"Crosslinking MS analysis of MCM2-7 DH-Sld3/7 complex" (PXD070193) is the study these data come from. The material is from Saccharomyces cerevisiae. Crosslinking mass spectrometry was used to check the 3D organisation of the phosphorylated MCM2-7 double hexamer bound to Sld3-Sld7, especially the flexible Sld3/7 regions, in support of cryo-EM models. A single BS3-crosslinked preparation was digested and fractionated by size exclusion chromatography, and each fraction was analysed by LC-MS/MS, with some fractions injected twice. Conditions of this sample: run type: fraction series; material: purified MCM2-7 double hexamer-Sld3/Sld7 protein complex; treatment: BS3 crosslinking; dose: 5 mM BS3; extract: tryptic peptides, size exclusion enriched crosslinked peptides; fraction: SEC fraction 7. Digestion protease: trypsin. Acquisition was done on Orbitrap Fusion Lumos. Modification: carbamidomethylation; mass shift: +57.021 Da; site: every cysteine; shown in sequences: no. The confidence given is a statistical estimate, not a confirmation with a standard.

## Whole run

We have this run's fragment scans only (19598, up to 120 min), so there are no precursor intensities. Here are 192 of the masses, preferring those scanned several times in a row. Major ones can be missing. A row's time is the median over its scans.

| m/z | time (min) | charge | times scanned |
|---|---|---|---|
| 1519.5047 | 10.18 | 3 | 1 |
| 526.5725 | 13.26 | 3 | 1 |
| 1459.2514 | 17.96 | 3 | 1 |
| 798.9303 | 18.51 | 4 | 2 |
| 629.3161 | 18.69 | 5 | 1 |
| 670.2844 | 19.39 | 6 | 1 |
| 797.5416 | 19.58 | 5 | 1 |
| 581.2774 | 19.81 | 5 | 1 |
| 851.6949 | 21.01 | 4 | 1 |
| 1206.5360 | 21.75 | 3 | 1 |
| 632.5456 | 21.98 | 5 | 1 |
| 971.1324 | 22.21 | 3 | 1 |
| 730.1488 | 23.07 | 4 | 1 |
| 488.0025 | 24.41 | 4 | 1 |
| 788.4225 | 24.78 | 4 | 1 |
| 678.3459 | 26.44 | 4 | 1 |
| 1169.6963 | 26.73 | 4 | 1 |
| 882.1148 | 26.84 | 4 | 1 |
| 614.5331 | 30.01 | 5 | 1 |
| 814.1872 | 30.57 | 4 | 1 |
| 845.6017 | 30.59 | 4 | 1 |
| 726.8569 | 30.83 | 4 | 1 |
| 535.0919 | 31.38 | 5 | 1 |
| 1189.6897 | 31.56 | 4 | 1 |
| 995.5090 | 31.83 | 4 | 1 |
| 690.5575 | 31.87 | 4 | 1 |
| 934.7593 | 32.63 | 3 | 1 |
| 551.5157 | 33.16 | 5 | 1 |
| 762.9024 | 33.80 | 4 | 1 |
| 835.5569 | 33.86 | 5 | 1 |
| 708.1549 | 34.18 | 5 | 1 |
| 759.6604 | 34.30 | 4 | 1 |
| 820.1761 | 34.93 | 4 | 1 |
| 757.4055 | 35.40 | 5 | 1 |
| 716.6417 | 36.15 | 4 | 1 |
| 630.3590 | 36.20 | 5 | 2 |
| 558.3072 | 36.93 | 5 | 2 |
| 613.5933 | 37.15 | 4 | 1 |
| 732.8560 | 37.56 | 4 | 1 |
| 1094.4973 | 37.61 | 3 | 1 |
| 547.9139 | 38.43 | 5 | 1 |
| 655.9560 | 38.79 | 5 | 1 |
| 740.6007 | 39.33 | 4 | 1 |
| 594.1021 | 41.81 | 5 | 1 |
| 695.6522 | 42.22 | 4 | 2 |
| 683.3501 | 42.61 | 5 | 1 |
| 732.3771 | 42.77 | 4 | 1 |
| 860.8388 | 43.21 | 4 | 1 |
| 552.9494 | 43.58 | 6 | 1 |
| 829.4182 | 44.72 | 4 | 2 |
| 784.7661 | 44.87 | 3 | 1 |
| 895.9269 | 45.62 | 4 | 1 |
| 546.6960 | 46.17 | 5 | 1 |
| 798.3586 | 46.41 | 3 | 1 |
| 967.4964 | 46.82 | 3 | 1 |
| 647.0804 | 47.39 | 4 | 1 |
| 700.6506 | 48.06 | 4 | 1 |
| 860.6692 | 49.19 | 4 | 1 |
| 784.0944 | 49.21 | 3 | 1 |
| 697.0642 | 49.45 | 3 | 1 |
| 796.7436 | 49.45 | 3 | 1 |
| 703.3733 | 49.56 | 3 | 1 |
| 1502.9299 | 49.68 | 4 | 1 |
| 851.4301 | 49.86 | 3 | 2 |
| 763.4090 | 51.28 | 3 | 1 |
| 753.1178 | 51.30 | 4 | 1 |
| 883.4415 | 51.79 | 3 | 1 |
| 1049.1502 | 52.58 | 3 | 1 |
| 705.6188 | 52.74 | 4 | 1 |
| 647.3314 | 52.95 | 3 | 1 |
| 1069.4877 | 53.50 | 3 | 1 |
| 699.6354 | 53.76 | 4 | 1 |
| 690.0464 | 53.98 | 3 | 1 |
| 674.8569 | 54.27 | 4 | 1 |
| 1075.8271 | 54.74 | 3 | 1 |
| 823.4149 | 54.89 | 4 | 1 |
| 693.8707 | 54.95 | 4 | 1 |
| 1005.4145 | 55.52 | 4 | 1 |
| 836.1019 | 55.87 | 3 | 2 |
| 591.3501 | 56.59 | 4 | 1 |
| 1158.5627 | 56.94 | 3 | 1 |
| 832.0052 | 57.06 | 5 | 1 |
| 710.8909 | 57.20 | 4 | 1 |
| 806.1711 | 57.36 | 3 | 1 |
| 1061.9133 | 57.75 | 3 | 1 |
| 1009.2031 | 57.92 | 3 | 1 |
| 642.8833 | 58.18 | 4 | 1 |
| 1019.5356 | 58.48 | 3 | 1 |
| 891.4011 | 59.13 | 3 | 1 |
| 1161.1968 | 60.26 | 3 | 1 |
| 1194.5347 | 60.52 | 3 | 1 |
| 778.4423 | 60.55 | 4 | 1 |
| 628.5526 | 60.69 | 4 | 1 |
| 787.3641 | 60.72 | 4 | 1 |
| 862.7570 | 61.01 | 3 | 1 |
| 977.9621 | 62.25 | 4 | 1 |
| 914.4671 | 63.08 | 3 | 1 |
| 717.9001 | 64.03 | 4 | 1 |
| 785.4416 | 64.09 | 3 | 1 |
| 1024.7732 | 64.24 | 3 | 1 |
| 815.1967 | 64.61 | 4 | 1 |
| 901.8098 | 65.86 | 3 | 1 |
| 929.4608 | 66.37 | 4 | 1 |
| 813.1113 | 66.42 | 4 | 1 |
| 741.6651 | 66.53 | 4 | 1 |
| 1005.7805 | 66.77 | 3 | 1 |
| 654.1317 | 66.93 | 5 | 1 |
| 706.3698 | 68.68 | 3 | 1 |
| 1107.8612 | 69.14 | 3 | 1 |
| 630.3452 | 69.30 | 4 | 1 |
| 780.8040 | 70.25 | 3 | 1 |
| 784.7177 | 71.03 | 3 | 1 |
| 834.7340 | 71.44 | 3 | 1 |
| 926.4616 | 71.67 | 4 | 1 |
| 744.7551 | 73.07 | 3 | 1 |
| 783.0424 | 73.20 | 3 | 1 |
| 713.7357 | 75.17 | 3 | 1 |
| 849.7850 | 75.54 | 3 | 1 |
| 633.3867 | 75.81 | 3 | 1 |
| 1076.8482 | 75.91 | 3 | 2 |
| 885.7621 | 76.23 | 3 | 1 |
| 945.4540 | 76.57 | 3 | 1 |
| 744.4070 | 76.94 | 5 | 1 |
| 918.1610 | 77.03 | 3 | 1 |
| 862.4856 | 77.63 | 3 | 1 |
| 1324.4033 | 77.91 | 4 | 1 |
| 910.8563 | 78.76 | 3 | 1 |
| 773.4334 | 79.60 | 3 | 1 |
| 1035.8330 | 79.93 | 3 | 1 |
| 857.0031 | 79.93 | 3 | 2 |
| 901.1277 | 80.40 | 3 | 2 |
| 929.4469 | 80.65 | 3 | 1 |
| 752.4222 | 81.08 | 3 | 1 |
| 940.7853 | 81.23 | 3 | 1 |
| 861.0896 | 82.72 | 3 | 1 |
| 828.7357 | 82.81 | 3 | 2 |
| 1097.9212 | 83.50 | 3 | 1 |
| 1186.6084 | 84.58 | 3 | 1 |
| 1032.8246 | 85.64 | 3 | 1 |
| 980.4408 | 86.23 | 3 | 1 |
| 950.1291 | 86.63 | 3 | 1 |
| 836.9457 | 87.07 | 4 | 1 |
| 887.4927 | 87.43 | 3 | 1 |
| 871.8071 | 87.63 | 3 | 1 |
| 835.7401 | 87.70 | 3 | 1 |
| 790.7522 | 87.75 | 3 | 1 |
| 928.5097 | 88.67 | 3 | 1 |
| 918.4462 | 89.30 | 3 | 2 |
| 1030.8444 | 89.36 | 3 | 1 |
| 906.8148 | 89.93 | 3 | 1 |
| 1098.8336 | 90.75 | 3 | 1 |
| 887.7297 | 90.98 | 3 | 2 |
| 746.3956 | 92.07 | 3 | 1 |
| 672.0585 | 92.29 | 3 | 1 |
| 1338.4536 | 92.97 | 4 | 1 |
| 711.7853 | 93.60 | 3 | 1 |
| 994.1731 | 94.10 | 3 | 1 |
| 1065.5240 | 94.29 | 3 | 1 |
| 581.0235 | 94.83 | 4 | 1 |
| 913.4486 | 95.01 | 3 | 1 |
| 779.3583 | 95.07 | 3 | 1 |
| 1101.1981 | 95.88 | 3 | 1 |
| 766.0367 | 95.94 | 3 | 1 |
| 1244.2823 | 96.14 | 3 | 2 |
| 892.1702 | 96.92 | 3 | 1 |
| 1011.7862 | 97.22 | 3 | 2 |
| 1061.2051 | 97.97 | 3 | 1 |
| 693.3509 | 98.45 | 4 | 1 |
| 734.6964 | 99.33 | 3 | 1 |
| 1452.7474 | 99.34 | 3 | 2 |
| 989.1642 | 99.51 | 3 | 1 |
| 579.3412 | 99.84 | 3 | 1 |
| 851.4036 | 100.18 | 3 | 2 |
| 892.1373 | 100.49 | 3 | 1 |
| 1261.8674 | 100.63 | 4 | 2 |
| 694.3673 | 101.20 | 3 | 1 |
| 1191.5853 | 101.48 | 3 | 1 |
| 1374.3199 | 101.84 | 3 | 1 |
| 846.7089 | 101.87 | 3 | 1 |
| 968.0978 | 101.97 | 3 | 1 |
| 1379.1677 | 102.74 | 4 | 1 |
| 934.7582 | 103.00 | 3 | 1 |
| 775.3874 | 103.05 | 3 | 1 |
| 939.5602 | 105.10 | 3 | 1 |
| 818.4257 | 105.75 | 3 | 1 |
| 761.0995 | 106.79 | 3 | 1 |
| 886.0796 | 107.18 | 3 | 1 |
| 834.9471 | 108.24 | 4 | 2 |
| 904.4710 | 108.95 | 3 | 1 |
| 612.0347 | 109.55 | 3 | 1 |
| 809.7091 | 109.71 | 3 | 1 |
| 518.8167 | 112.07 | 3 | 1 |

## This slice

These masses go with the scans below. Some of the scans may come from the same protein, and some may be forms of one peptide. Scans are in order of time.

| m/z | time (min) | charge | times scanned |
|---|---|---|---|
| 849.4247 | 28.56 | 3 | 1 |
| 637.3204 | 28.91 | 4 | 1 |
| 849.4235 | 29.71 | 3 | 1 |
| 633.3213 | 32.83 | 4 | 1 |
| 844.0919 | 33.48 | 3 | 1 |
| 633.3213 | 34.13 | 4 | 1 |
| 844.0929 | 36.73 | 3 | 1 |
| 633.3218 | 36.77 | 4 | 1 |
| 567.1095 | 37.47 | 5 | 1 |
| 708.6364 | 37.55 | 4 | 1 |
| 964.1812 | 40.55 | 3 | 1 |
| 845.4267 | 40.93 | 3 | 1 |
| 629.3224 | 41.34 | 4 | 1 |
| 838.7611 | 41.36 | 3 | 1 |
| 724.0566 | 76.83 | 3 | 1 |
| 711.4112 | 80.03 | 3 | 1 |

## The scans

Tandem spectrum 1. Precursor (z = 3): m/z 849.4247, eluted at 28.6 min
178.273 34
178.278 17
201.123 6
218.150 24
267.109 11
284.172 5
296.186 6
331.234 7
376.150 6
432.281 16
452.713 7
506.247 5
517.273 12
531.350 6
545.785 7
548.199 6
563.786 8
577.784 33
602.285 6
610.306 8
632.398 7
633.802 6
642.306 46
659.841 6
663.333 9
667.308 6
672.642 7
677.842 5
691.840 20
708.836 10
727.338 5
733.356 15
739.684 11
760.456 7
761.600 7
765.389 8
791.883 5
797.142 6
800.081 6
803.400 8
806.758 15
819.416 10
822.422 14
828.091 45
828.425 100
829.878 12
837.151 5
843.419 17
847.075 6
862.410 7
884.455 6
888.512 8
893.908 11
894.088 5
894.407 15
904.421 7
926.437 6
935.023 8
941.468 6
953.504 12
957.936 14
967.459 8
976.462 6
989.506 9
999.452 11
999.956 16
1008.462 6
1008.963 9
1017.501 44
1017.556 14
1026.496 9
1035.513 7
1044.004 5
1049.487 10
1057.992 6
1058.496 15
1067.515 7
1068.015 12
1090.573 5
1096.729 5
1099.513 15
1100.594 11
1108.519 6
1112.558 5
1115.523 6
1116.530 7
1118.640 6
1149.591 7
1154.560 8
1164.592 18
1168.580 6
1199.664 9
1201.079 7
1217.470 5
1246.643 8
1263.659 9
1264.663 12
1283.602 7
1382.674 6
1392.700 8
Fragment matches: [(218.150, "y2 +AK"), (331.234, "y3 +I"), (432.281, "y4 +T"), (531.350, "y5 +V"), (632.398, "y6 +T"), (760.456, "y7 +Q"), (888.512, "y8 +Q"), (1017.556, "y9 +E"), (1164.592, "y10 +M(ox)"), (1263.659, "y11 +V"), (1392.700, "y12 +E"), (765.389, "y13^2+ +H"), (1149.591, "y20^2+"), (904.421, "b8"), (452.713, "b8^2+"), (1017.501, "b9 +I"), (1154.560, "b10 +H"), (577.784, "b10^2+"), (1283.602, "b11 +E"), (642.306, "b11^2+"), (1382.674, "b12 +V"), (691.840, "b12^2+"), (829.878, "b14^2+ +M(ox)E"), (893.908, "b15^2+ +Q"), (957.936, "b16^2+ +Q"), (1008.462, "b17^2+ +T"), (1057.992, "b18^2+ +V"), (1108.519, "b19^2+ +T"), (201.123, "y2-NH3"), (1100.594, "y10-CH4SO"), (1199.664, "y11-CH4SO"), (1246.643, "y11-NH3"), (953.504, "b9-CH4SO"), (999.452, "b17-H2O^2+"), (999.956, "b17-NH3^2+"), (1049.487, "b18-NH3^2+"), (1099.513, "b19-H2O^2+"), (989.506, "a9"), (828.091, "precursor-CH4SO^3+"), (843.419, "precursor-H2O^3+"), (267.109, "internal HE"), (376.150, "internal EVM(ox)"), (828.425, "precursor-CH4SO^3+ isotope"), (894.407, "b15^2+ isotope"), (1008.963, "b17^2+ isotope"), (1058.496, "b18^2+ isotope"), (1264.663, "y11 isotope")]
ID: M(ox)TDVDRVAIHEVM(ox)EQQTVTIAK, 99%
Protein: DNA replication licensing factor MCM3 (MCM3, P24279)

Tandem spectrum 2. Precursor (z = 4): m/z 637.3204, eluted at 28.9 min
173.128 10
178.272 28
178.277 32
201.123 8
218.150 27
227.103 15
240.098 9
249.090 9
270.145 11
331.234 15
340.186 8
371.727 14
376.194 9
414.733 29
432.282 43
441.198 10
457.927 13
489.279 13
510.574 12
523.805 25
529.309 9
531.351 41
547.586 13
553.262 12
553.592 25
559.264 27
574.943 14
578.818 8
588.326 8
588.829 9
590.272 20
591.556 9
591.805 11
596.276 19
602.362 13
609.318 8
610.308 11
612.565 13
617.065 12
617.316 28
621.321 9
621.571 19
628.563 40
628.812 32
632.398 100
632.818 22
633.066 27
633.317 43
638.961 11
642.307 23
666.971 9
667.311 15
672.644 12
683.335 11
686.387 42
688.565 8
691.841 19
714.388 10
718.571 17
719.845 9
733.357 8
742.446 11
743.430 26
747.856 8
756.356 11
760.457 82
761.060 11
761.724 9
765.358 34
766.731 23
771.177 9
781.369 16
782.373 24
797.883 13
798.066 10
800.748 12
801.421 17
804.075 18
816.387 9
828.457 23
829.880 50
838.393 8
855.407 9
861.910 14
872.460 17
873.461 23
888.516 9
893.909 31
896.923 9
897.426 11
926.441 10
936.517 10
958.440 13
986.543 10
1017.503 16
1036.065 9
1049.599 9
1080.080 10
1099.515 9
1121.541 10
The same neutral mass as scan 1, at another charge and at about the same time. Shared peaks include that scan's b15^2+, y2, y3, y4, y5, y6, y7 and y8.
Fragment matches: [(218.150, "y2 +AK"), (331.234, "y3 +I"), (432.282, "y4 +T"), (531.351, "y5 +V"), (632.398, "y6 +T"), (760.457, "y7 +Q"), (888.516, "y8 +Q"), (766.731, "y20^3+"), (249.090, "b2 +M(ox)T"), (1017.503, "b9"), (642.307, "b11^2+ +HE"), (691.841, "b12^2+ +V"), (765.358, "b13^2+ +M(ox)"), (510.574, "b13^3+"), (829.880, "b14^2+ +E"), (553.592, "b14^3+"), (893.909, "b15^2+ +Q"), (596.276, "b15^3+"), (638.961, "b16^3+ +Q"), (672.644, "b17^3+ +T"), (201.123, "y2-NH3"), (742.446, "y7-H2O"), (743.430, "y7-NH3"), (371.727, "y7-H2O^2+"), (756.356, "b13-H2O^2+"), (1099.515, "b19-H2O^2+"), (621.321, "precursor-CH4SO^4+"), (632.818, "precursor-H2O^4+"), (633.066, "precursor-NH3^4+"), (621.571, "precursor-CH4SO^4+ isotope"), (633.317, "precursor-NH3^4+ isotope")]
ID: M(ox)TDVDRVAIHEVM(ox)EQQTVTIAK, 99%
Protein: DNA replication licensing factor MCM3 (MCM3, P24279)

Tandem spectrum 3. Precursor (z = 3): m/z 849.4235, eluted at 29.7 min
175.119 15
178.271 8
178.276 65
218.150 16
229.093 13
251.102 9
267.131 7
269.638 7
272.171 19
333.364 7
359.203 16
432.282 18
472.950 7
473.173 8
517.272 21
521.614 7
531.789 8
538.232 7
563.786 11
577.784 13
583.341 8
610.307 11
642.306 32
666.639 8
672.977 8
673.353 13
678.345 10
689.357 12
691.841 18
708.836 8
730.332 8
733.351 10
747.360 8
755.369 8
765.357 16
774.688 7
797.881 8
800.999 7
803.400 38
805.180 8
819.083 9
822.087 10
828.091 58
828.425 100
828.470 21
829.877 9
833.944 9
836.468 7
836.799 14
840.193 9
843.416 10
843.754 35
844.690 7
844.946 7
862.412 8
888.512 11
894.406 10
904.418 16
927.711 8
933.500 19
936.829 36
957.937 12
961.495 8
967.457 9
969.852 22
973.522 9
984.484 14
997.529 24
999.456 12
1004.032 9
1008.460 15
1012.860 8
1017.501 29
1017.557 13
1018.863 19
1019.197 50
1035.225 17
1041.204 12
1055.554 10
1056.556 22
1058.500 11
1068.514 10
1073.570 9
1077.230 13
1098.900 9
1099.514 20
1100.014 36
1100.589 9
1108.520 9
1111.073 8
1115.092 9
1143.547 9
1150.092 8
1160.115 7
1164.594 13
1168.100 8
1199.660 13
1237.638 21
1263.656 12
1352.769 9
Same precursor as scan 1. The peaks in common include that scan's b17^2+, b19^2+, y2, y4, y8, y9, y10 and y11.
Fragment matches: [(218.150, "y2 +AK"), (432.282, "y4 +TI"), (888.512, "y8"), (1017.557, "y9 +E"), (1164.594, "y10 +M(ox)"), (1263.656, "y11 +V"), (904.418, "b8"), (1017.501, "b9 +I"), (577.784, "b10^2+ +H"), (642.306, "b11^2+ +E"), (691.841, "b12^2+ +V"), (765.357, "b13^2+ +M(ox)"), (829.877, "b14^2+ +E"), (957.937, "b16^2+ +QQ"), (1008.460, "b17^2+ +T"), (1108.520, "b19^2+ +VT"), (1100.589, "y10-CH4SO"), (1199.660, "y11-CH4SO"), (999.456, "b17-H2O^2+"), (1099.514, "b19-H2O^2+"), (1100.014, "b19-NH3^2+"), (828.091, "precursor-CH4SO^3+"), (843.416, "precursor-H2O^3+"), (843.754, "precursor-NH3^3+"), (828.425, "precursor-CH4SO^3+ isotope")]
ID: M(ox)TDVDRVAIHEVM(ox)EQQTVTIAK, 99%
Protein: DNA replication licensing factor MCM3 (MCM3, P24279)

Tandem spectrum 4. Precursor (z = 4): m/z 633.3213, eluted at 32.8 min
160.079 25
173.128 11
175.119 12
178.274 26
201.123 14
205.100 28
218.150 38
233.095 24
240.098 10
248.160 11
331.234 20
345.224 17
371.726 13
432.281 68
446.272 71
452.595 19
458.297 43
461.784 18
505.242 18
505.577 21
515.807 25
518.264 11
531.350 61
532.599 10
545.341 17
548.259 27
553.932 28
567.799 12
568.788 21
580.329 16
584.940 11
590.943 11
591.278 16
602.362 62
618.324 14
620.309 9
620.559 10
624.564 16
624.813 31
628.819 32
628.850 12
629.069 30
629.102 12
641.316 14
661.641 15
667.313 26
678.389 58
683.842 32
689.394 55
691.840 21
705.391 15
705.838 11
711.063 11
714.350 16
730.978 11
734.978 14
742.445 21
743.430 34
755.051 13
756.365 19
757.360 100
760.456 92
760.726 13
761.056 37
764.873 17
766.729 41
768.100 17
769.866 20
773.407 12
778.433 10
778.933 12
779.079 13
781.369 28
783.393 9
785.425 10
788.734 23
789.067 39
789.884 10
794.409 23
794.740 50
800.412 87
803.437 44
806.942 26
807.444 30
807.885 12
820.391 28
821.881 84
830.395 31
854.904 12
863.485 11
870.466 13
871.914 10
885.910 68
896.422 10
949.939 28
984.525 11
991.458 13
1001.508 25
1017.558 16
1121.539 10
Against scan 3, this peptide measures about 15.99 Da lighter. Shared peaks include that scan's y2, y4 and y9. Shifted by that mass, divided by the ion's charge: that scan's b9 to 1001.508, b12^2+ to 683.842, b13^2+ to 757.360, b14^2+ to 821.881, b16^2+ to 949.939.
Fragment matches: [(218.150, "y2 +AK"), (331.234, "y3 +I"), (432.281, "y4 +T"), (531.350, "y5 +V"), (760.456, "y7 +QT"), (1017.558, "y9 +EQ"), (766.729, "y20^3+"), (800.412, "y21^3+ +T"), (233.095, "b2 +MT"), (1001.508, "b9"), (683.842, "b12^2+ +HEV"), (757.360, "b13^2+ +M(ox)"), (505.242, "b13^3+"), (821.881, "b14^2+ +E"), (548.259, "b14^3+"), (885.910, "b15^2+ +Q"), (590.943, "b15^3+"), (949.939, "b16^2+ +Q"), (667.313, "b17^3+ +T"), (201.123, "y2-NH3"), (742.445, "y7-H2O"), (743.430, "y7-NH3"), (371.726, "y7-H2O^2+"), (1121.539, "b10-NH3"), (991.458, "b17-H2O^2+"), (205.100, "a2"), (628.819, "precursor-H2O^4+"), (629.069, "precursor-NH3^4+"), (505.577, "b13^3+ isotope"), (591.278, "b15^3+ isotope")]
ID: MTDVDRVAIHEVM(ox)EQQTVTIAK, 99%
Protein: DNA replication licensing factor MCM3 (MCM3, P24279)

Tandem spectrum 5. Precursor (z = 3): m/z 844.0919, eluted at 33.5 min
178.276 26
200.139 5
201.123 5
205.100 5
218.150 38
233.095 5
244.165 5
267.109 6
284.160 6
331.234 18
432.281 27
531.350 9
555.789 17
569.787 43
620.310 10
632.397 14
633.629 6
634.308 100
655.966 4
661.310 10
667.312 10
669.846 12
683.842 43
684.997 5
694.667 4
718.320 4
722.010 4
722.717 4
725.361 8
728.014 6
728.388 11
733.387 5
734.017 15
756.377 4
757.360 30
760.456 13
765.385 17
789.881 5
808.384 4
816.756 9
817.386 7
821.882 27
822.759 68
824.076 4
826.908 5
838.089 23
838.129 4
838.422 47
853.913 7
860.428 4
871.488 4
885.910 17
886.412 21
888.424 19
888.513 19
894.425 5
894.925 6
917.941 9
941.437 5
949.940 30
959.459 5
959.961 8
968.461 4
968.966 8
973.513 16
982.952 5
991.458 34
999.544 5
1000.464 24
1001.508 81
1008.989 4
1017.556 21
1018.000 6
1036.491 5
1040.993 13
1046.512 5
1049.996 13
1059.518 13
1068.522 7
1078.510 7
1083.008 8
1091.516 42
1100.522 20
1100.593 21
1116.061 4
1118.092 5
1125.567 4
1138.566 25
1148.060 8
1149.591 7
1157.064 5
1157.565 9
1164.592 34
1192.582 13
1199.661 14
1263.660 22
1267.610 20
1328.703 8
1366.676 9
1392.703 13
Same neutral mass as scan 4, at another charge. Recurring here: scan 4's b15^2+, b16^2+, y2, y3, y4, y5, y7 and y9.
Fragment matches: [(218.150, "y2 +AK"), (331.234, "y3 +I"), (432.281, "y4 +T"), (531.350, "y5 +V"), (632.397, "y6 +T"), (760.456, "y7 +Q"), (888.513, "y8 +Q"), (1017.556, "y9 +E"), (1164.592, "y10 +M(ox)"), (1263.660, "y11 +V"), (1392.703, "y12 +E"), (765.385, "y13^2+ +H"), (728.388, "y19^3+"), (1149.591, "y20^2+ +D"), (233.095, "b2 +MT"), (718.320, "b6"), (817.386, "b7 +V"), (888.424, "b8 +A"), (1001.508, "b9 +I"), (1138.566, "b10 +H"), (569.787, "b10^2+"), (1267.610, "b11 +E"), (634.308, "b11^2+"), (1366.676, "b12 +V"), (683.842, "b12^2+"), (757.360, "b13^2+ +M(ox)"), (821.882, "b14^2+ +E"), (885.910, "b15^2+ +Q"), (949.940, "b16^2+ +Q"), (1000.464, "b17^2+ +T"), (1049.996, "b18^2+ +V"), (1100.522, "b19^2+ +T"), (1157.064, "b20^2+ +I"), (1192.582, "b21^2+ +A"), (200.139, "y2-H2O"), (201.123, "y2-NH3"), (871.488, "y8-NH3"), (999.544, "y9-H2O"), (1100.593, "y10-CH4SO"), (1199.661, "y11-CH4SO"), (1328.703, "y12-CH4SO"), (733.387, "y13-CH4SO^2+"), (756.377, "y13-H2O^2+"), (991.458, "b17-H2O^2+"), (1040.993, "b18-H2O^2+"), (1091.516, "b19-H2O^2+"), (1148.060, "b20-H2O^2+"), (205.100, "a2"), (860.428, "a8"), (973.513, "a9"), (822.759, "precursor-CH4SO^3+"), (838.089, "precursor-H2O^3+"), (838.422, "precursor-NH3^3+"), (267.109, "internal HE"), (886.412, "b15^2+ isotope"), (1157.565, "b20^2+ isotope")]
ID: MTDVDRVAIHEVM(ox)EQQTVTIAK, 99%
Protein: DNA replication licensing factor MCM3 (MCM3, P24279)

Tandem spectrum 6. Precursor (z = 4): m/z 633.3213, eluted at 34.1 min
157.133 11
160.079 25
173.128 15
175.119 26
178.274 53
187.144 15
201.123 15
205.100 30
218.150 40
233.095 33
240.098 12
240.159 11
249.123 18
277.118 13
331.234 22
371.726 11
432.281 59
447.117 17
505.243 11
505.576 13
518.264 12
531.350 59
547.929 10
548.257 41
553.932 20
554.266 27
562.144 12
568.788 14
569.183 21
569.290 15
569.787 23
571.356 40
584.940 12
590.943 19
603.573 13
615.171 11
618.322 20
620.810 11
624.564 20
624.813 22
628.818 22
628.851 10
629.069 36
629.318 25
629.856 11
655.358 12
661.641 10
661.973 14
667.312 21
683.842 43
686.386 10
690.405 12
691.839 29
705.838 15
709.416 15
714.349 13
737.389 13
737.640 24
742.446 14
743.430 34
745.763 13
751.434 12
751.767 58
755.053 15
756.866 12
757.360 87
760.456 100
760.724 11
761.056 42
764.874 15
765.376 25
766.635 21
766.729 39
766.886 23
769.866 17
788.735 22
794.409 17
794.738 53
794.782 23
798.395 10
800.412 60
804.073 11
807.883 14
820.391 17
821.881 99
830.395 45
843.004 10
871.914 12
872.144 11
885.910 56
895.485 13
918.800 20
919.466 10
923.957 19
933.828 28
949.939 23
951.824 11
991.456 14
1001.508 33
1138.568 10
Same precursor as scan 4. Recurring here: that scan's b17^3+, y2, y3, y4, y5, y7, y20^3+ and y21^3+.
Fragment matches: [(218.150, "y2 +AK"), (331.234, "y3 +I"), (432.281, "y4 +T"), (531.350, "y5 +V"), (760.456, "y7 +QT"), (766.729, "y20^3+"), (800.412, "y21^3+ +T"), (233.095, "b2 +MT"), (1001.508, "b9"), (1138.568, "b10 +H"), (569.787, "b10^2+"), (683.842, "b12^2+ +EV"), (757.360, "b13^2+ +M(ox)"), (505.243, "b13^3+"), (821.881, "b14^2+ +E"), (548.257, "b14^3+"), (885.910, "b15^2+ +Q"), (590.943, "b15^3+"), (949.939, "b16^2+ +Q"), (667.312, "b17^3+ +T"), (201.123, "y2-NH3"), (742.446, "y7-H2O"), (743.430, "y7-NH3"), (371.726, "y7-H2O^2+"), (756.866, "y13-NH3^2+"), (991.456, "b17-H2O^2+"), (205.100, "a2"), (628.818, "precursor-H2O^4+"), (629.069, "precursor-NH3^4+"), (505.576, "b13^3+ isotope"), (629.318, "precursor-NH3^4+ isotope")]
ID: MTDVDRVAIHEVM(ox)EQQTVTIAK, 99%
Protein: DNA replication licensing factor MCM3 (MCM3, P24279)

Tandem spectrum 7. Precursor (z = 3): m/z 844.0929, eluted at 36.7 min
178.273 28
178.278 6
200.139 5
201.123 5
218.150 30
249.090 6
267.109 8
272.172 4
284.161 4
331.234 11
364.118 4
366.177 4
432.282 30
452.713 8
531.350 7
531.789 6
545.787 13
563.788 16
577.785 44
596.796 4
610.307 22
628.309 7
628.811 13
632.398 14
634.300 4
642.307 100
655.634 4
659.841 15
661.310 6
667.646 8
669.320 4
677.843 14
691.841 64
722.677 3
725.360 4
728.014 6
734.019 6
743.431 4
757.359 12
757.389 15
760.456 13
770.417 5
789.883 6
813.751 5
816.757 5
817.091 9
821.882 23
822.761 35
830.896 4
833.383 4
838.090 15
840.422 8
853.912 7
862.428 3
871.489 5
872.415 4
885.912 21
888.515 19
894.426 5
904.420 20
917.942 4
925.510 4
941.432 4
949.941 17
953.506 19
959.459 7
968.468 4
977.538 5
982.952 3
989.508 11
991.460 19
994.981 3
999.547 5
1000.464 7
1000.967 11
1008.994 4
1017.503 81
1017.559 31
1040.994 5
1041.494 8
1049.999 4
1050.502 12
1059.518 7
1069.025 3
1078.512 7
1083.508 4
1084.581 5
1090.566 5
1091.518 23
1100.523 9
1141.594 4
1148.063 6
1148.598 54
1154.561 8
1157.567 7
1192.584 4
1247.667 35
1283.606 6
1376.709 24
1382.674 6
The same neutral mass as scan 4, at another charge, but 4 min later. A modification may sit on another residue here, which would move the fragments between the two sites. Recurring here: that scan's b15^2+, b16^2+, y2, y3, y4, y5, y7 and y9.
Fragment matches: [(218.150, "y2 +AK"), (331.234, "y3 +I"), (432.282, "y4 +T"), (531.350, "y5 +V"), (632.398, "y6 +T"), (760.456, "y7 +Q"), (888.515, "y8 +Q"), (1017.559, "y9 +E"), (1148.598, "y10 +M"), (1247.667, "y11 +V"), (1376.709, "y12 +E"), (757.389, "y13^2+ +H"), (1141.594, "y20^2+"), (249.090, "b2 +M(ox)T"), (364.118, "b3 +D"), (833.383, "b7"), (904.420, "b8 +A"), (452.713, "b8^2+"), (1017.503, "b9 +I"), (1154.561, "b10 +H"), (577.785, "b10^2+"), (1283.606, "b11 +E"), (642.307, "b11^2+"), (1382.674, "b12 +V"), (691.841, "b12^2+"), (757.359, "b13^2+ +M"), (821.882, "b14^2+ +E"), (885.912, "b15^2+ +Q"), (949.941, "b16^2+ +Q"), (1000.464, "b17^2+ +T"), (1049.999, "b18^2+ +V"), (1100.523, "b19^2+ +T"), (1192.584, "b21^2+ +IA"), (200.139, "y2-H2O"), (201.123, "y2-NH3"), (743.431, "y7-NH3"), (871.489, "y8-NH3"), (999.547, "y9-H2O"), (840.422, "b8-CH4SO"), (953.506, "b9-CH4SO"), (1090.566, "b10-CH4SO"), (941.432, "b16-NH3^2+"), (991.460, "b17-H2O^2+"), (1040.994, "b18-H2O^2+"), (1041.494, "b18-NH3^2+"), (1091.518, "b19-H2O^2+"), (1148.063, "b20-H2O^2+"), (989.508, "a9"), (822.761, "precursor-CH4SO^3+"), (838.090, "precursor-H2O^3+"), (267.109, "internal HE"), (366.177, "internal HEV"), (1000.967, "b17^2+ isotope")]
ID: M(ox)TDVDRVAIHEVMEQQTVTIAK, 99%
Protein: DNA replication licensing factor MCM3 (MCM3, P24279)

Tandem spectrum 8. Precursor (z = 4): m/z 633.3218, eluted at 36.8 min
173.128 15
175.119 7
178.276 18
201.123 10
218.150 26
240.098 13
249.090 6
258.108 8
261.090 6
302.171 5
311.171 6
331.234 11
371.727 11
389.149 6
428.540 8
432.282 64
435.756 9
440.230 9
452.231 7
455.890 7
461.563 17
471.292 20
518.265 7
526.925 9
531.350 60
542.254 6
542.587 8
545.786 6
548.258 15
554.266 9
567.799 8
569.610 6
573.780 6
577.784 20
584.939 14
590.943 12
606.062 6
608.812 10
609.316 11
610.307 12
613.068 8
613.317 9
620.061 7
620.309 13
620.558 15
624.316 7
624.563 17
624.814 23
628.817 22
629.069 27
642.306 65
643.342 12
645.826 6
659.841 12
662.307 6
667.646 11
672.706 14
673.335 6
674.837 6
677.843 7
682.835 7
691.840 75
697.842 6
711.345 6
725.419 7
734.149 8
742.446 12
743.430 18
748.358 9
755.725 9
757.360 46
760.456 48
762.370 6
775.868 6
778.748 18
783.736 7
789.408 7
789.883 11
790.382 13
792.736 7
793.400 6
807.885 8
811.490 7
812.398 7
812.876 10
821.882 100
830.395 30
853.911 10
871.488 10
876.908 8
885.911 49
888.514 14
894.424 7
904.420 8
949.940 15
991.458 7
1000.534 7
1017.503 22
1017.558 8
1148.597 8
Same neutral mass as scan 7, in a different charge state and at about the same time. Shared peaks include that scan's y2, y3, y4, y5, y7, y8, y9 and y10.
Fragment matches: [(218.150, "y2 +AK"), (331.234, "y3 +I"), (432.282, "y4 +T"), (531.350, "y5 +V"), (760.456, "y7 +QT"), (888.514, "y8 +Q"), (1017.558, "y9 +E"), (1148.597, "y10 +M"), (249.090, "b2 +M(ox)T"), (904.420, "b8"), (1017.503, "b9 +I"), (577.784, "b10^2+ +H"), (642.306, "b11^2+ +E"), (428.540, "b11^3+"), (691.840, "b12^2+ +V"), (461.563, "b12^3+"), (757.360, "b13^2+ +M"), (821.882, "b14^2+ +E"), (548.258, "b14^3+"), (885.911, "b15^2+ +Q"), (590.943, "b15^3+"), (949.940, "b16^2+ +Q"), (201.123, "y2-NH3"), (742.446, "y7-H2O"), (743.430, "y7-NH3"), (371.727, "y7-H2O^2+"), (871.488, "y8-NH3"), (435.756, "y8-H2O^2+"), (1000.534, "y9-NH3"), (682.835, "b12-H2O^2+"), (748.358, "b13-H2O^2+"), (812.876, "b14-H2O^2+"), (876.908, "b15-H2O^2+"), (991.458, "b17-H2O^2+"), (628.817, "precursor-H2O^4+"), (629.069, "precursor-NH3^4+"), (240.098, "internal EQ-H2O"), (258.108, "internal EQ"), (261.090, "internal ME"), (302.171, "internal TVT"), (389.149, "internal MEQ")]
ID: M(ox)TDVDRVAIHEVMEQQTVTIAK, 99%
Protein: DNA replication licensing factor MCM3 (MCM3, P24279)

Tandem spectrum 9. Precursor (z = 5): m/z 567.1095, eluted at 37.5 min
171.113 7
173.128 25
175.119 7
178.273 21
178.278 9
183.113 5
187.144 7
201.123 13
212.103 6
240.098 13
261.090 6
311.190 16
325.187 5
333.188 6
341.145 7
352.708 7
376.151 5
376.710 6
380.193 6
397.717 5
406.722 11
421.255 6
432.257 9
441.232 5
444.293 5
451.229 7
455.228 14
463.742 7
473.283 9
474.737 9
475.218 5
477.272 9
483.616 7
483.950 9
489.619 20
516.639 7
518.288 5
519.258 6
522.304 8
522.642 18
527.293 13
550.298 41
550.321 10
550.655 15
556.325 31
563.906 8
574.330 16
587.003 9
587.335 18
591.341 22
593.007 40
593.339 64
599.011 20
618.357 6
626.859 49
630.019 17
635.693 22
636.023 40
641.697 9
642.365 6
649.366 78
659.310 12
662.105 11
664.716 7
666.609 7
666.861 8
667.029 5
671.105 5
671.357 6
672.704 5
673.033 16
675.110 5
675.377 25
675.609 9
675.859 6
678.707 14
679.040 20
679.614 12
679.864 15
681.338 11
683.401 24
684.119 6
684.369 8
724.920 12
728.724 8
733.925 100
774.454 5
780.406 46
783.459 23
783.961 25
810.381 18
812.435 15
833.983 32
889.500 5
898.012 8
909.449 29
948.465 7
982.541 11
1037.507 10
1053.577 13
Fragment matches: [(175.119, "y1 +R"), (473.283, "y4 +LNA"), (574.330, "y5 +T"), (675.377, "y6 +T"), (812.435, "y7 +H"), (406.722, "y7^2+"), (982.541, "y9 +GI"), (1053.577, "y10 +A"), (527.293, "y10^2+"), (591.341, "y11^2+ +K"), (626.859, "y12^2+ +A"), (683.401, "y13^2+ +I"), (733.925, "y14^2+ +T"), (489.619, "y14^3+"), (783.459, "y15^2+ +V"), (522.642, "y15^3+"), (833.983, "y16^2+ +T"), (556.325, "y16^3+"), (898.012, "y17^2+ +Q"), (599.011, "y17^3+"), (641.697, "y18^3+ +Q"), (171.113, "b2 +VA"), (421.255, "b4 +IH"), (550.298, "b5 +E"), (649.366, "b6 +V"), (325.187, "b6^2+"), (780.406, "b7 +M"), (909.449, "b8 +E"), (455.228, "b8^2+"), (1037.507, "b9 +Q"), (519.258, "b9^2+"), (397.717, "y7-H2O^2+"), (518.288, "y10-H2O^2+"), (724.920, "y14-H2O^2+"), (774.454, "y15-H2O^2+"), (889.500, "y17-NH3^2+"), (522.304, "a5"), (173.128, "internal TV-CO"), (183.113, "internal TV-H2O"), (201.123, "internal TV"), (261.090, "internal ME"), (380.193, "internal IHE"), (451.229, "internal AIHE"), (783.961, "y15^2+ isotope")]
ID: VAIHEVMEQQTVTIAKAGIHTTLNAR, 99%
Protein: DNA replication licensing factor MCM3 (MCM3, P24279)

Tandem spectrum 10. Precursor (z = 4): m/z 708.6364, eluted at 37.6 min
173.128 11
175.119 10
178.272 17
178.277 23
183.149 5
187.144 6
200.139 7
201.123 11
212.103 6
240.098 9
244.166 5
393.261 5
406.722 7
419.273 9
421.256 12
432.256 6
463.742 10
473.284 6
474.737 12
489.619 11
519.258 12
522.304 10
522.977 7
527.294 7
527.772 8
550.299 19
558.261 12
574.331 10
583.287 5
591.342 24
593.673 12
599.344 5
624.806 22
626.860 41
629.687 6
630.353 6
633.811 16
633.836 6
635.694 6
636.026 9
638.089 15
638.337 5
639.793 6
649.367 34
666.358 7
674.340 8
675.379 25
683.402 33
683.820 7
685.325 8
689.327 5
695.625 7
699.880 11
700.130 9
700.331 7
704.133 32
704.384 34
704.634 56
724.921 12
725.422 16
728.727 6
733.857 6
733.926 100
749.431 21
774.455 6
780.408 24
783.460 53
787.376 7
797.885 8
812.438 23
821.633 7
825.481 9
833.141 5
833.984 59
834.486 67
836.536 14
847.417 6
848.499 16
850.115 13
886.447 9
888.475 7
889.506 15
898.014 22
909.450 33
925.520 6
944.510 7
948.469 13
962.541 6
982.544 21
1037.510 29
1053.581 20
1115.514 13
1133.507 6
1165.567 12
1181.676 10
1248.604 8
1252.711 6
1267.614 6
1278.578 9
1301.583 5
Same neutral mass as scan 9, in a different charge state and at about the same time. Shared peaks include scan 9's y11^2+, y12^2+, y13^2+, y14^2+, y14^3+, y15^2+, y16^2+ and y17^2+.
Fragment matches: [(175.119, "y1 +R"), (473.284, "y4 +LNA"), (574.331, "y5 +T"), (675.379, "y6 +T"), (812.438, "y7 +H"), (406.722, "y7^2+"), (925.520, "y8 +I"), (982.544, "y9 +G"), (1053.581, "y10 +A"), (527.294, "y10^2+"), (1181.676, "y11 +K"), (591.342, "y11^2+"), (1252.711, "y12 +A"), (626.860, "y12^2+"), (683.402, "y13^2+ +I"), (733.926, "y14^2+ +T"), (489.619, "y14^3+"), (783.460, "y15^2+ +V"), (833.984, "y16^2+ +T"), (898.014, "y17^2+ +Q"), (850.115, "y23^3+"), (421.256, "b4"), (550.299, "b5 +E"), (649.367, "b6 +V"), (780.408, "b7 +M"), (909.450, "b8 +E"), (1037.510, "b9 +Q"), (519.258, "b9^2+"), (1165.567, "b10 +Q"), (583.287, "b10^2+"), (633.811, "b11^2+ +T"), (724.921, "y14-H2O^2+"), (774.455, "y15-H2O^2+"), (889.506, "y17-NH3^2+"), (1248.604, "b11-H2O"), (624.806, "b11-H2O^2+"), (674.340, "b12-H2O^2+"), (393.261, "a4"), (522.304, "a5"), (704.133, "precursor-H2O^4+"), (704.384, "precursor-NH3^4+"), (944.510, "precursor^3+"), (173.128, "internal TV-CO"), (200.139, "internal AK"), (201.123, "internal TV"), (704.634, "precursor-NH3^4+ isotope"), (725.422, "y14-H2O^2+ isotope"), (834.486, "y16^2+ isotope")]
ID: VAIHEVMEQQTVTIAKAGIHTTLNAR, 99%
Protein: DNA replication licensing factor MCM3 (MCM3, P24279)

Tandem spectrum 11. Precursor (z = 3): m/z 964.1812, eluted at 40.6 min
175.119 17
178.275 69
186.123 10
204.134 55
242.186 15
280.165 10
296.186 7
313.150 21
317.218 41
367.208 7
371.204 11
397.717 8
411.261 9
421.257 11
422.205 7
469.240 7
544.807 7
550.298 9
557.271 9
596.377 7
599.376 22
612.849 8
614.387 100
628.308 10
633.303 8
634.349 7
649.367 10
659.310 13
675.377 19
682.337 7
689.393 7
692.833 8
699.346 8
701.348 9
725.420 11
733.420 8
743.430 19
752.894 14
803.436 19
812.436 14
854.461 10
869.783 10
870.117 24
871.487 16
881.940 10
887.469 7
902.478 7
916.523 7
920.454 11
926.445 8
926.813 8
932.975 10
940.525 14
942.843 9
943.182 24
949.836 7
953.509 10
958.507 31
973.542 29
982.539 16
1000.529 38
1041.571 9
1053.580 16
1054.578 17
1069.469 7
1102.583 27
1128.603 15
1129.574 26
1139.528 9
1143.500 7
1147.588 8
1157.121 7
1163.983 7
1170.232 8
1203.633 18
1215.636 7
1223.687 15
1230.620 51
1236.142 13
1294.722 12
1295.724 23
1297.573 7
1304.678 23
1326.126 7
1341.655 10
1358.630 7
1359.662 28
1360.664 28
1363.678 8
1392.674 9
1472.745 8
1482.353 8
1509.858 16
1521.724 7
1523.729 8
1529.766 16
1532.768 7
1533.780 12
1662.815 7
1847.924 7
Fragment matches: [(175.119, "y1 +R"), (675.377, "y6"), (812.436, "y7 +H"), (982.539, "y9 +GI"), (1053.580, "y10 +A"), (1223.687, "y11 +K(ac)"), (1294.722, "y12 +A"), (421.257, "b4"), (550.298, "b5 +E"), (649.367, "b6 +V"), (397.717, "y7-H2O^2+"), (1363.678, "b12-H2O"), (682.337, "b12-H2O^2+"), (1054.578, "y10 isotope"), (1295.724, "y12 isotope")]
ID: VAIHEVM(ox)EQQTVTIAK(ac)AGIHTTLNAR via the M+1 peak, 90%
Protein: DNA replication licensing factor MCM3 (MCM3, P24279)

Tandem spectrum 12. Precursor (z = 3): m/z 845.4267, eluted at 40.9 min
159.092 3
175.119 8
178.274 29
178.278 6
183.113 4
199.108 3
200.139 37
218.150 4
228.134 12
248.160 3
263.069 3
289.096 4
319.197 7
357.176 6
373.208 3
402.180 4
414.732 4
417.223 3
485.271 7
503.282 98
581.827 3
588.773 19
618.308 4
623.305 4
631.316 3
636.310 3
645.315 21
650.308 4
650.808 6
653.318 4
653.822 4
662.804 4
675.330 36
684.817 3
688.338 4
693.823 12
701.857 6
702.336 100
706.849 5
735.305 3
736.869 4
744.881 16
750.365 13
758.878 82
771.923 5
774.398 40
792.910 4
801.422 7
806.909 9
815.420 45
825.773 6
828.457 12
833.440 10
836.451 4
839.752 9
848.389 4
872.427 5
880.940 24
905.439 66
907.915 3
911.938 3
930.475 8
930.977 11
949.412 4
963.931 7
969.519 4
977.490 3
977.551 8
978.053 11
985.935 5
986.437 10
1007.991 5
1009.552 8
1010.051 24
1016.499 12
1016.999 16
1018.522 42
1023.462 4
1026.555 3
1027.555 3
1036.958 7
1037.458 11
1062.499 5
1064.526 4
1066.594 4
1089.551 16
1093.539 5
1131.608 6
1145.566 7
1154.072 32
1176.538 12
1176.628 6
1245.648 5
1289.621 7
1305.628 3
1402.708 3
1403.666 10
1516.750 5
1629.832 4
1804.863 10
Fragment matches: [(218.150, "y2 +AK"), (319.197, "y3 +T"), (503.282, "y5 +PS"), (618.308, "y6 +D"), (675.330, "y7 +G"), (774.398, "y8 +V"), (905.439, "y9 +M"), (1018.522, "y10 +L"), (1131.608, "y11 +I"), (1245.648, "y12 +N"), (1089.551, "y21^2+"), (1154.072, "y22^2+ +E"), (228.134, "b2 +NL"), (357.176, "b3 +E"), (735.305, "b7"), (848.389, "b8 +L"), (1176.538, "b11 +RGD"), (588.773, "b11^2+"), (1289.621, "b12 +I"), (645.315, "b12^2+"), (1403.666, "b13 +N"), (702.336, "b13^2+"), (1516.750, "b14 +I"), (758.878, "b14^2+"), (1629.832, "b15 +L"), (815.420, "b15^2+"), (880.940, "b16^2+ +M"), (930.475, "b17^2+ +V"), (1016.499, "b19^2+ +GD"), (485.271, "y5-H2O"), (1145.566, "y22-NH3^2+"), (636.310, "b12-H2O^2+"), (693.823, "b13-NH3^2+"), (750.365, "b14-NH3^2+"), (806.909, "b15-NH3^2+"), (872.427, "b16-NH3^2+"), (1007.991, "b19-NH3^2+"), (200.139, "a2"), (839.752, "precursor-NH3^3+"), (930.977, "b17^2+ isotope"), (1016.999, "b19^2+ isotope")]
ID: NLEN(-nh3)GSHLRGDINILMVGDPSTAK, 70%; or something else, 30%
Protein: DNA replication licensing factor MCM3 (MCM3, P24279), if the peptide is right

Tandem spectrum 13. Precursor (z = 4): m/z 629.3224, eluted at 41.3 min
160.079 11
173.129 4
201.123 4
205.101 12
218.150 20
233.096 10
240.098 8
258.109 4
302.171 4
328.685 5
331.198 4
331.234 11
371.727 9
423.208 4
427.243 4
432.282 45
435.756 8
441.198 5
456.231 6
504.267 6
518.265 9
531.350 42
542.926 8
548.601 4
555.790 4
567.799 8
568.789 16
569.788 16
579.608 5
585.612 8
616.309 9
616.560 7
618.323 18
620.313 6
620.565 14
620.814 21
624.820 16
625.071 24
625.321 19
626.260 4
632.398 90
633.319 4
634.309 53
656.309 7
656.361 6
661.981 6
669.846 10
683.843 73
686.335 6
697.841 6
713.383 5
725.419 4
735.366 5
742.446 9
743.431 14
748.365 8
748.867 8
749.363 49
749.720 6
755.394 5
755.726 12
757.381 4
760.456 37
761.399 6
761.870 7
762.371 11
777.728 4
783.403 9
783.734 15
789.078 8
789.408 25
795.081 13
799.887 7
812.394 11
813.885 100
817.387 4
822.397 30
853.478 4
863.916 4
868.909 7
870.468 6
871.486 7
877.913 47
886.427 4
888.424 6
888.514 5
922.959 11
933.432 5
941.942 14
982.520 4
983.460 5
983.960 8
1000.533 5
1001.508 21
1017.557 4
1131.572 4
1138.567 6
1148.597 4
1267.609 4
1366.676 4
Compared with scan 5, this peptide measures about 15.99 Da lighter. The peaks in common include scan 5's y2, y3, y4, y5, y6, y7, y8 and y9. Moved by the same mass, divided by the ion's charge: that scan's b13^2+ to 749.363, b14^2+ to 813.885, b15^2+ to 877.913, b16^2+ to 941.942, y10 to 1148.597.
Fragment matches: [(218.150, "y2 +AK"), (331.234, "y3 +I"), (432.282, "y4 +T"), (531.350, "y5 +V"), (632.398, "y6 +T"), (760.456, "y7 +Q"), (888.514, "y8 +Q"), (1017.557, "y9 +E"), (1148.597, "y10 +M"), (757.381, "y13^2+ +HEV"), (761.399, "y20^3+"), (795.081, "y21^3+ +T"), (233.096, "b2 +MT"), (817.387, "b7"), (888.424, "b8 +A"), (1001.508, "b9 +I"), (1138.567, "b10 +H"), (569.788, "b10^2+"), (1267.609, "b11 +E"), (634.309, "b11^2+"), (423.208, "b11^3+"), (1366.676, "b12 +V"), (683.843, "b12^2+"), (456.231, "b12^3+"), (749.363, "b13^2+ +M"), (813.885, "b14^2+ +E"), (542.926, "b14^3+"), (877.913, "b15^2+ +Q"), (585.612, "b15^3+"), (941.942, "b16^2+ +Q"), (661.981, "b17^3+ +T"), (201.123, "y2-NH3"), (742.446, "y7-H2O"), (743.431, "y7-NH3"), (371.727, "y7-H2O^2+"), (871.486, "y8-NH3"), (435.756, "y8-H2O^2+"), (1000.533, "y9-NH3"), (1131.572, "y10-NH3"), (868.909, "b15-H2O^2+"), (933.432, "b16-NH3^2+"), (983.460, "b17-H2O^2+"), (983.960, "b17-NH3^2+"), (205.101, "a2"), (624.820, "precursor-H2O^4+"), (625.071, "precursor-NH3^4+"), (240.098, "internal EQ-H2O"), (258.109, "internal EQ"), (302.171, "internal TVT"), (625.321, "precursor-NH3^4+ isotope")]
ID: MTDVDRVAIHEVMEQQTVTIAK, 99%
Protein: DNA replication licensing factor MCM3 (MCM3, P24279)

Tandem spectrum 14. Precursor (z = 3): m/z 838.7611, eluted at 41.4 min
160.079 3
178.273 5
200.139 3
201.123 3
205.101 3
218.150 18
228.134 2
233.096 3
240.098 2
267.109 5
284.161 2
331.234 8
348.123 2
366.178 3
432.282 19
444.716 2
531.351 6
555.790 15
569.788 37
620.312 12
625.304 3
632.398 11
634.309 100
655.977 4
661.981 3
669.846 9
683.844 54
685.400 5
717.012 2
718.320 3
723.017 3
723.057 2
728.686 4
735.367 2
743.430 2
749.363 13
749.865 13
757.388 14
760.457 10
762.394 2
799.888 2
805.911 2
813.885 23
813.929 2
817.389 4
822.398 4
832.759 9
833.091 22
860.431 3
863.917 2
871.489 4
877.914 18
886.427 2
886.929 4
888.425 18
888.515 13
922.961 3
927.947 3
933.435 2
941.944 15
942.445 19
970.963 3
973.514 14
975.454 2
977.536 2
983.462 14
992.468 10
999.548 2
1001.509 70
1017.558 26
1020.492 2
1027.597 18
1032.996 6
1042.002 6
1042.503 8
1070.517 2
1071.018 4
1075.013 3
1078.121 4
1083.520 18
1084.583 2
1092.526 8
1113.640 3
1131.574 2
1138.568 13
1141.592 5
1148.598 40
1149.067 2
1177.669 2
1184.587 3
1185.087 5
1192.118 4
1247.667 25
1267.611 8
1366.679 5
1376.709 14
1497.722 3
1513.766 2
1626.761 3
The same neutral mass as scan 13, in a different charge state and at about the same time. Recurring here: that scan's y4, y5, y6, y7, y8, y9, y10 and y13^2+.
Fragment matches: [(218.150, "y2 +AK"), (331.234, "y3 +I"), (432.282, "y4 +T"), (531.351, "y5 +V"), (632.398, "y6 +T"), (760.457, "y7 +Q"), (888.515, "y8 +Q"), (1017.558, "y9 +E"), (1148.598, "y10 +M"), (1247.667, "y11 +V"), (1376.709, "y12 +E"), (1513.766, "y13 +H"), (757.388, "y13^2+"), (813.929, "y14^2+ +I"), (723.057, "y19^3+"), (1141.592, "y20^2+ +D"), (1192.118, "y21^2+ +T"), (233.096, "b2 +MT"), (348.123, "b3 +D"), (718.320, "b6 +VDR"), (817.389, "b7 +V"), (888.425, "b8 +A"), (444.716, "b8^2+"), (1001.509, "b9 +I"), (1138.568, "b10 +H"), (569.788, "b10^2+"), (1267.611, "b11 +E"), (634.309, "b11^2+"), (1366.679, "b12 +V"), (683.844, "b12^2+"), (1497.722, "b13 +M"), (749.363, "b13^2+"), (1626.761, "b14 +E"), (813.885, "b14^2+"), (877.914, "b15^2+ +Q"), (941.944, "b16^2+ +Q"), (992.468, "b17^2+ +T"), (1042.002, "b18^2+ +V"), (1092.526, "b19^2+ +T"), (1149.067, "b20^2+ +I"), (1184.587, "b21^2+ +A"), (200.139, "y2-H2O"), (201.123, "y2-NH3"), (743.430, "y7-NH3"), (871.489, "y8-NH3"), (999.548, "y9-H2O"), (1131.574, "y10-NH3"), (625.304, "b11-H2O^2+"), (933.435, "b16-NH3^2+"), (983.462, "b17-H2O^2+"), (1032.996, "b18-H2O^2+"), (1083.520, "b19-H2O^2+"), (205.101, "a2"), (860.431, "a8"), (973.514, "a9"), (832.759, "precursor-H2O^3+"), (833.091, "precursor-NH3^3+"), (267.109, "internal HE"), (366.178, "internal HEV"), (749.865, "b13^2+ isotope"), (942.445, "b16^2+ isotope"), (1042.503, "b18^2+ isotope"), (1185.087, "b21^2+ isotope")]
ID: MTDVDRVAIHEVMEQQTVTIAK, 99%
Protein: DNA replication licensing factor MCM3 (MCM3, P24279)

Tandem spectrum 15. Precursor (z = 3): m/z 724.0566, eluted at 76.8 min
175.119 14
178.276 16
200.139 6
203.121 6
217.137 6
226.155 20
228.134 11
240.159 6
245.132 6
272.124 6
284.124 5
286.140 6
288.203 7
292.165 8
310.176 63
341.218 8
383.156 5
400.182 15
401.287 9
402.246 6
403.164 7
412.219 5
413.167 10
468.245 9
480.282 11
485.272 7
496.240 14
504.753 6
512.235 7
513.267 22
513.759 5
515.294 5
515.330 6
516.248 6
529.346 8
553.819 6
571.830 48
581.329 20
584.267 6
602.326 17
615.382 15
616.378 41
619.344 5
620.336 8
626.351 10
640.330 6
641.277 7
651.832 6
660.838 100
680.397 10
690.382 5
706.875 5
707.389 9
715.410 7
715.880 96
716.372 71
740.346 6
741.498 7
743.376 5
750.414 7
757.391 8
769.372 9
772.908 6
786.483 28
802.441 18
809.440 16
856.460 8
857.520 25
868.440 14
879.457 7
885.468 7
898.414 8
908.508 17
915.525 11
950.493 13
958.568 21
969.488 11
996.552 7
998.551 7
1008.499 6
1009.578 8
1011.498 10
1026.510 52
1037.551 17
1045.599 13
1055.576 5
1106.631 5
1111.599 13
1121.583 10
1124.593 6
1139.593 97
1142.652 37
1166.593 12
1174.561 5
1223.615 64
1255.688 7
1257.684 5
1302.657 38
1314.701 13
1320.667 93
Fragment matches: [(175.119, "y1 +R"), (288.203, "y2 +L"), (401.287, "y3 +L"), (529.346, "y4 +Q"), (616.378, "y5 +S"), (786.483, "y6 +K(ac)"), (857.520, "y7 +A"), (958.568, "y8 +T"), (1045.599, "y9 +S"), (1142.652, "y10 +P"), (571.830, "y10^2+"), (1257.684, "y11 +D"), (1314.701, "y12 +G"), (707.389, "y13^2+ +V"), (772.908, "y14^2+ +M"), (286.140, "b3 +GDI"), (400.182, "b4 +N"), (513.267, "b5 +I"), (626.351, "b6 +L"), (757.391, "b7 +M"), (856.460, "b8 +V"), (620.336, "y11-H2O^2+"), (383.156, "b4-NH3"), (496.240, "b5-NH3"), (485.272, "a5"), (272.124, "internal VGD"), (341.218, "internal INI"), (403.164, "internal MVGD")]
ID: GDINILMVGDPSTAK(ac)SQLLR, 90%
Protein: DNA replication licensing factor MCM3 (MCM3, P24279)

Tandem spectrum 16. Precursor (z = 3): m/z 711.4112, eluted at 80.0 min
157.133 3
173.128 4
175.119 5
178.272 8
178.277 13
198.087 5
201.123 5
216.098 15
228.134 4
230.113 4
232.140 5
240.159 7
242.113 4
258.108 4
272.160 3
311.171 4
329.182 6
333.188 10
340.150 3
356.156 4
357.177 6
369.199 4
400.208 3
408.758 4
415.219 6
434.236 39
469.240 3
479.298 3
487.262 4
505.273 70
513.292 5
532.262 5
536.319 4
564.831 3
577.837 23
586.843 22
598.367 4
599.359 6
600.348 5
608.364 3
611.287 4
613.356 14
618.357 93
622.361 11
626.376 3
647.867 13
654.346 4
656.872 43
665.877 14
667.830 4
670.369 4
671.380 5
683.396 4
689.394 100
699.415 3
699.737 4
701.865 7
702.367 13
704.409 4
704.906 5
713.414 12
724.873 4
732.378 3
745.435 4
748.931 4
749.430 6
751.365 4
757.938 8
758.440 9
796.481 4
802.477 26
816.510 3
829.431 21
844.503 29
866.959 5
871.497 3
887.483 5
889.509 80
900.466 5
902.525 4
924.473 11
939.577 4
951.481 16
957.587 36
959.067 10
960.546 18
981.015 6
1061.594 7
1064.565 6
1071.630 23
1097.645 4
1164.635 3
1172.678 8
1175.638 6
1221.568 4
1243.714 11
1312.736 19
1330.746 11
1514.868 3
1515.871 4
Fragment matches: [(175.119, "y1 +R"), (232.140, "y2 +G"), (333.188, "y3 +T"), (434.236, "y4 +T"), (505.273, "y5 +A"), (618.357, "y6 +I"), (689.394, "y7 +A"), (802.477, "y8 +L"), (889.509, "y9 +S"), (960.546, "y10 +A"), (1061.594, "y11 +T"), (1175.638, "y12 +N"), (902.525, "y17^2+"), (959.067, "y18^2+ +L"), (216.098, "b2 +SQ"), (329.182, "b3 +L"), (598.367, "b5 +LR"), (745.435, "b6 +F"), (844.503, "b7 +V"), (957.587, "b8 +L"), (479.298, "b8^2+"), (1071.630, "b9 +N"), (536.319, "b9^2+"), (1172.678, "b10 +T"), (586.843, "b10^2+"), (1243.714, "b11 +A"), (622.361, "b11^2+"), (1330.746, "b12 +S"), (665.877, "b12^2+"), (1514.868, "b14 +LA"), (757.938, "b14^2+"), (487.262, "y5-H2O"), (600.348, "y6-H2O"), (671.380, "y7-H2O"), (871.497, "y9-H2O"), (198.087, "b2-H2O"), (311.171, "b3-H2O"), (939.577, "b8-H2O"), (577.837, "b10-H2O^2+"), (613.356, "b11-H2O^2+"), (1312.736, "b12-H2O"), (656.872, "b12-H2O^2+"), (713.414, "b13-H2O^2+"), (748.931, "b14-H2O^2+"), (749.430, "b14-NH3^2+"), (816.510, "a7"), (173.128, "internal SL-CO"), (201.123, "internal SL"), (228.134, "internal LN"), (272.160, "internal ASL"), (758.440, "b14^2+ isotope"), (1515.871, "b14 isotope")]
ID: SQLLRFVLNTASLAIATTGR, 99%
Protein: DNA replication licensing factor MCM3 (MCM3, P24279)

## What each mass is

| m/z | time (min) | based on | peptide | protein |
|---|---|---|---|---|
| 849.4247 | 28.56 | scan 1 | M(ox)TDVDRVAIHEVM(ox)EQQTVTIAK | MCM3 |
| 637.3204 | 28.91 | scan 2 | M(ox)TDVDRVAIHEVM(ox)EQQTVTIAK | MCM3 |
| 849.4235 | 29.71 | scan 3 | M(ox)TDVDRVAIHEVM(ox)EQQTVTIAK | MCM3 |
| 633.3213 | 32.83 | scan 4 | MTDVDRVAIHEVM(ox)EQQTVTIAK | MCM3 |
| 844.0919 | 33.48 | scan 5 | MTDVDRVAIHEVM(ox)EQQTVTIAK | MCM3 |
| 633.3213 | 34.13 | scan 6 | MTDVDRVAIHEVM(ox)EQQTVTIAK | MCM3 |
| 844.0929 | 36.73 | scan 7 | M(ox)TDVDRVAIHEVMEQQTVTIAK | MCM3 |
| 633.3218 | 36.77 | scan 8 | M(ox)TDVDRVAIHEVMEQQTVTIAK | MCM3 |
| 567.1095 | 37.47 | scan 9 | VAIHEVMEQQTVTIAKAGIHTTLNAR | MCM3 |
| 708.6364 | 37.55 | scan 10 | VAIHEVMEQQTVTIAKAGIHTTLNAR | MCM3 |
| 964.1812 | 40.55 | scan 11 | VAIHEVM(ox)EQQTVTIAK(ac)AGIHTTLNAR via the M+1 peak | MCM3 |
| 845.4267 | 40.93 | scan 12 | NLEN(-nh3)GSHLRGDINILMVGDPSTAK (uncertain) | MCM3, if the peptide is right |
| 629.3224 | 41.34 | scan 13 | MTDVDRVAIHEVMEQQTVTIAK | MCM3 |
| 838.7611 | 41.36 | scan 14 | MTDVDRVAIHEVMEQQTVTIAK | MCM3 |
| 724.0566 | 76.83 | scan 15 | GDINILMVGDPSTAK(ac)SQLLR | MCM3 |
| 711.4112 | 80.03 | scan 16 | SQLLRFVLNTASLAIATTGR | MCM3 |

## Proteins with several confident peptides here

- Scans 1, 2, 3, 4, 5, 6, 7, 8, 9, 10, 11, 13, 14, 15 and 16: 4 peptides of DNA replication licensing factor MCM3 (MCM3, P24279). These scans cover residues 401-435 and 478-509 of its 971 residues. Scan 12 may belong here too.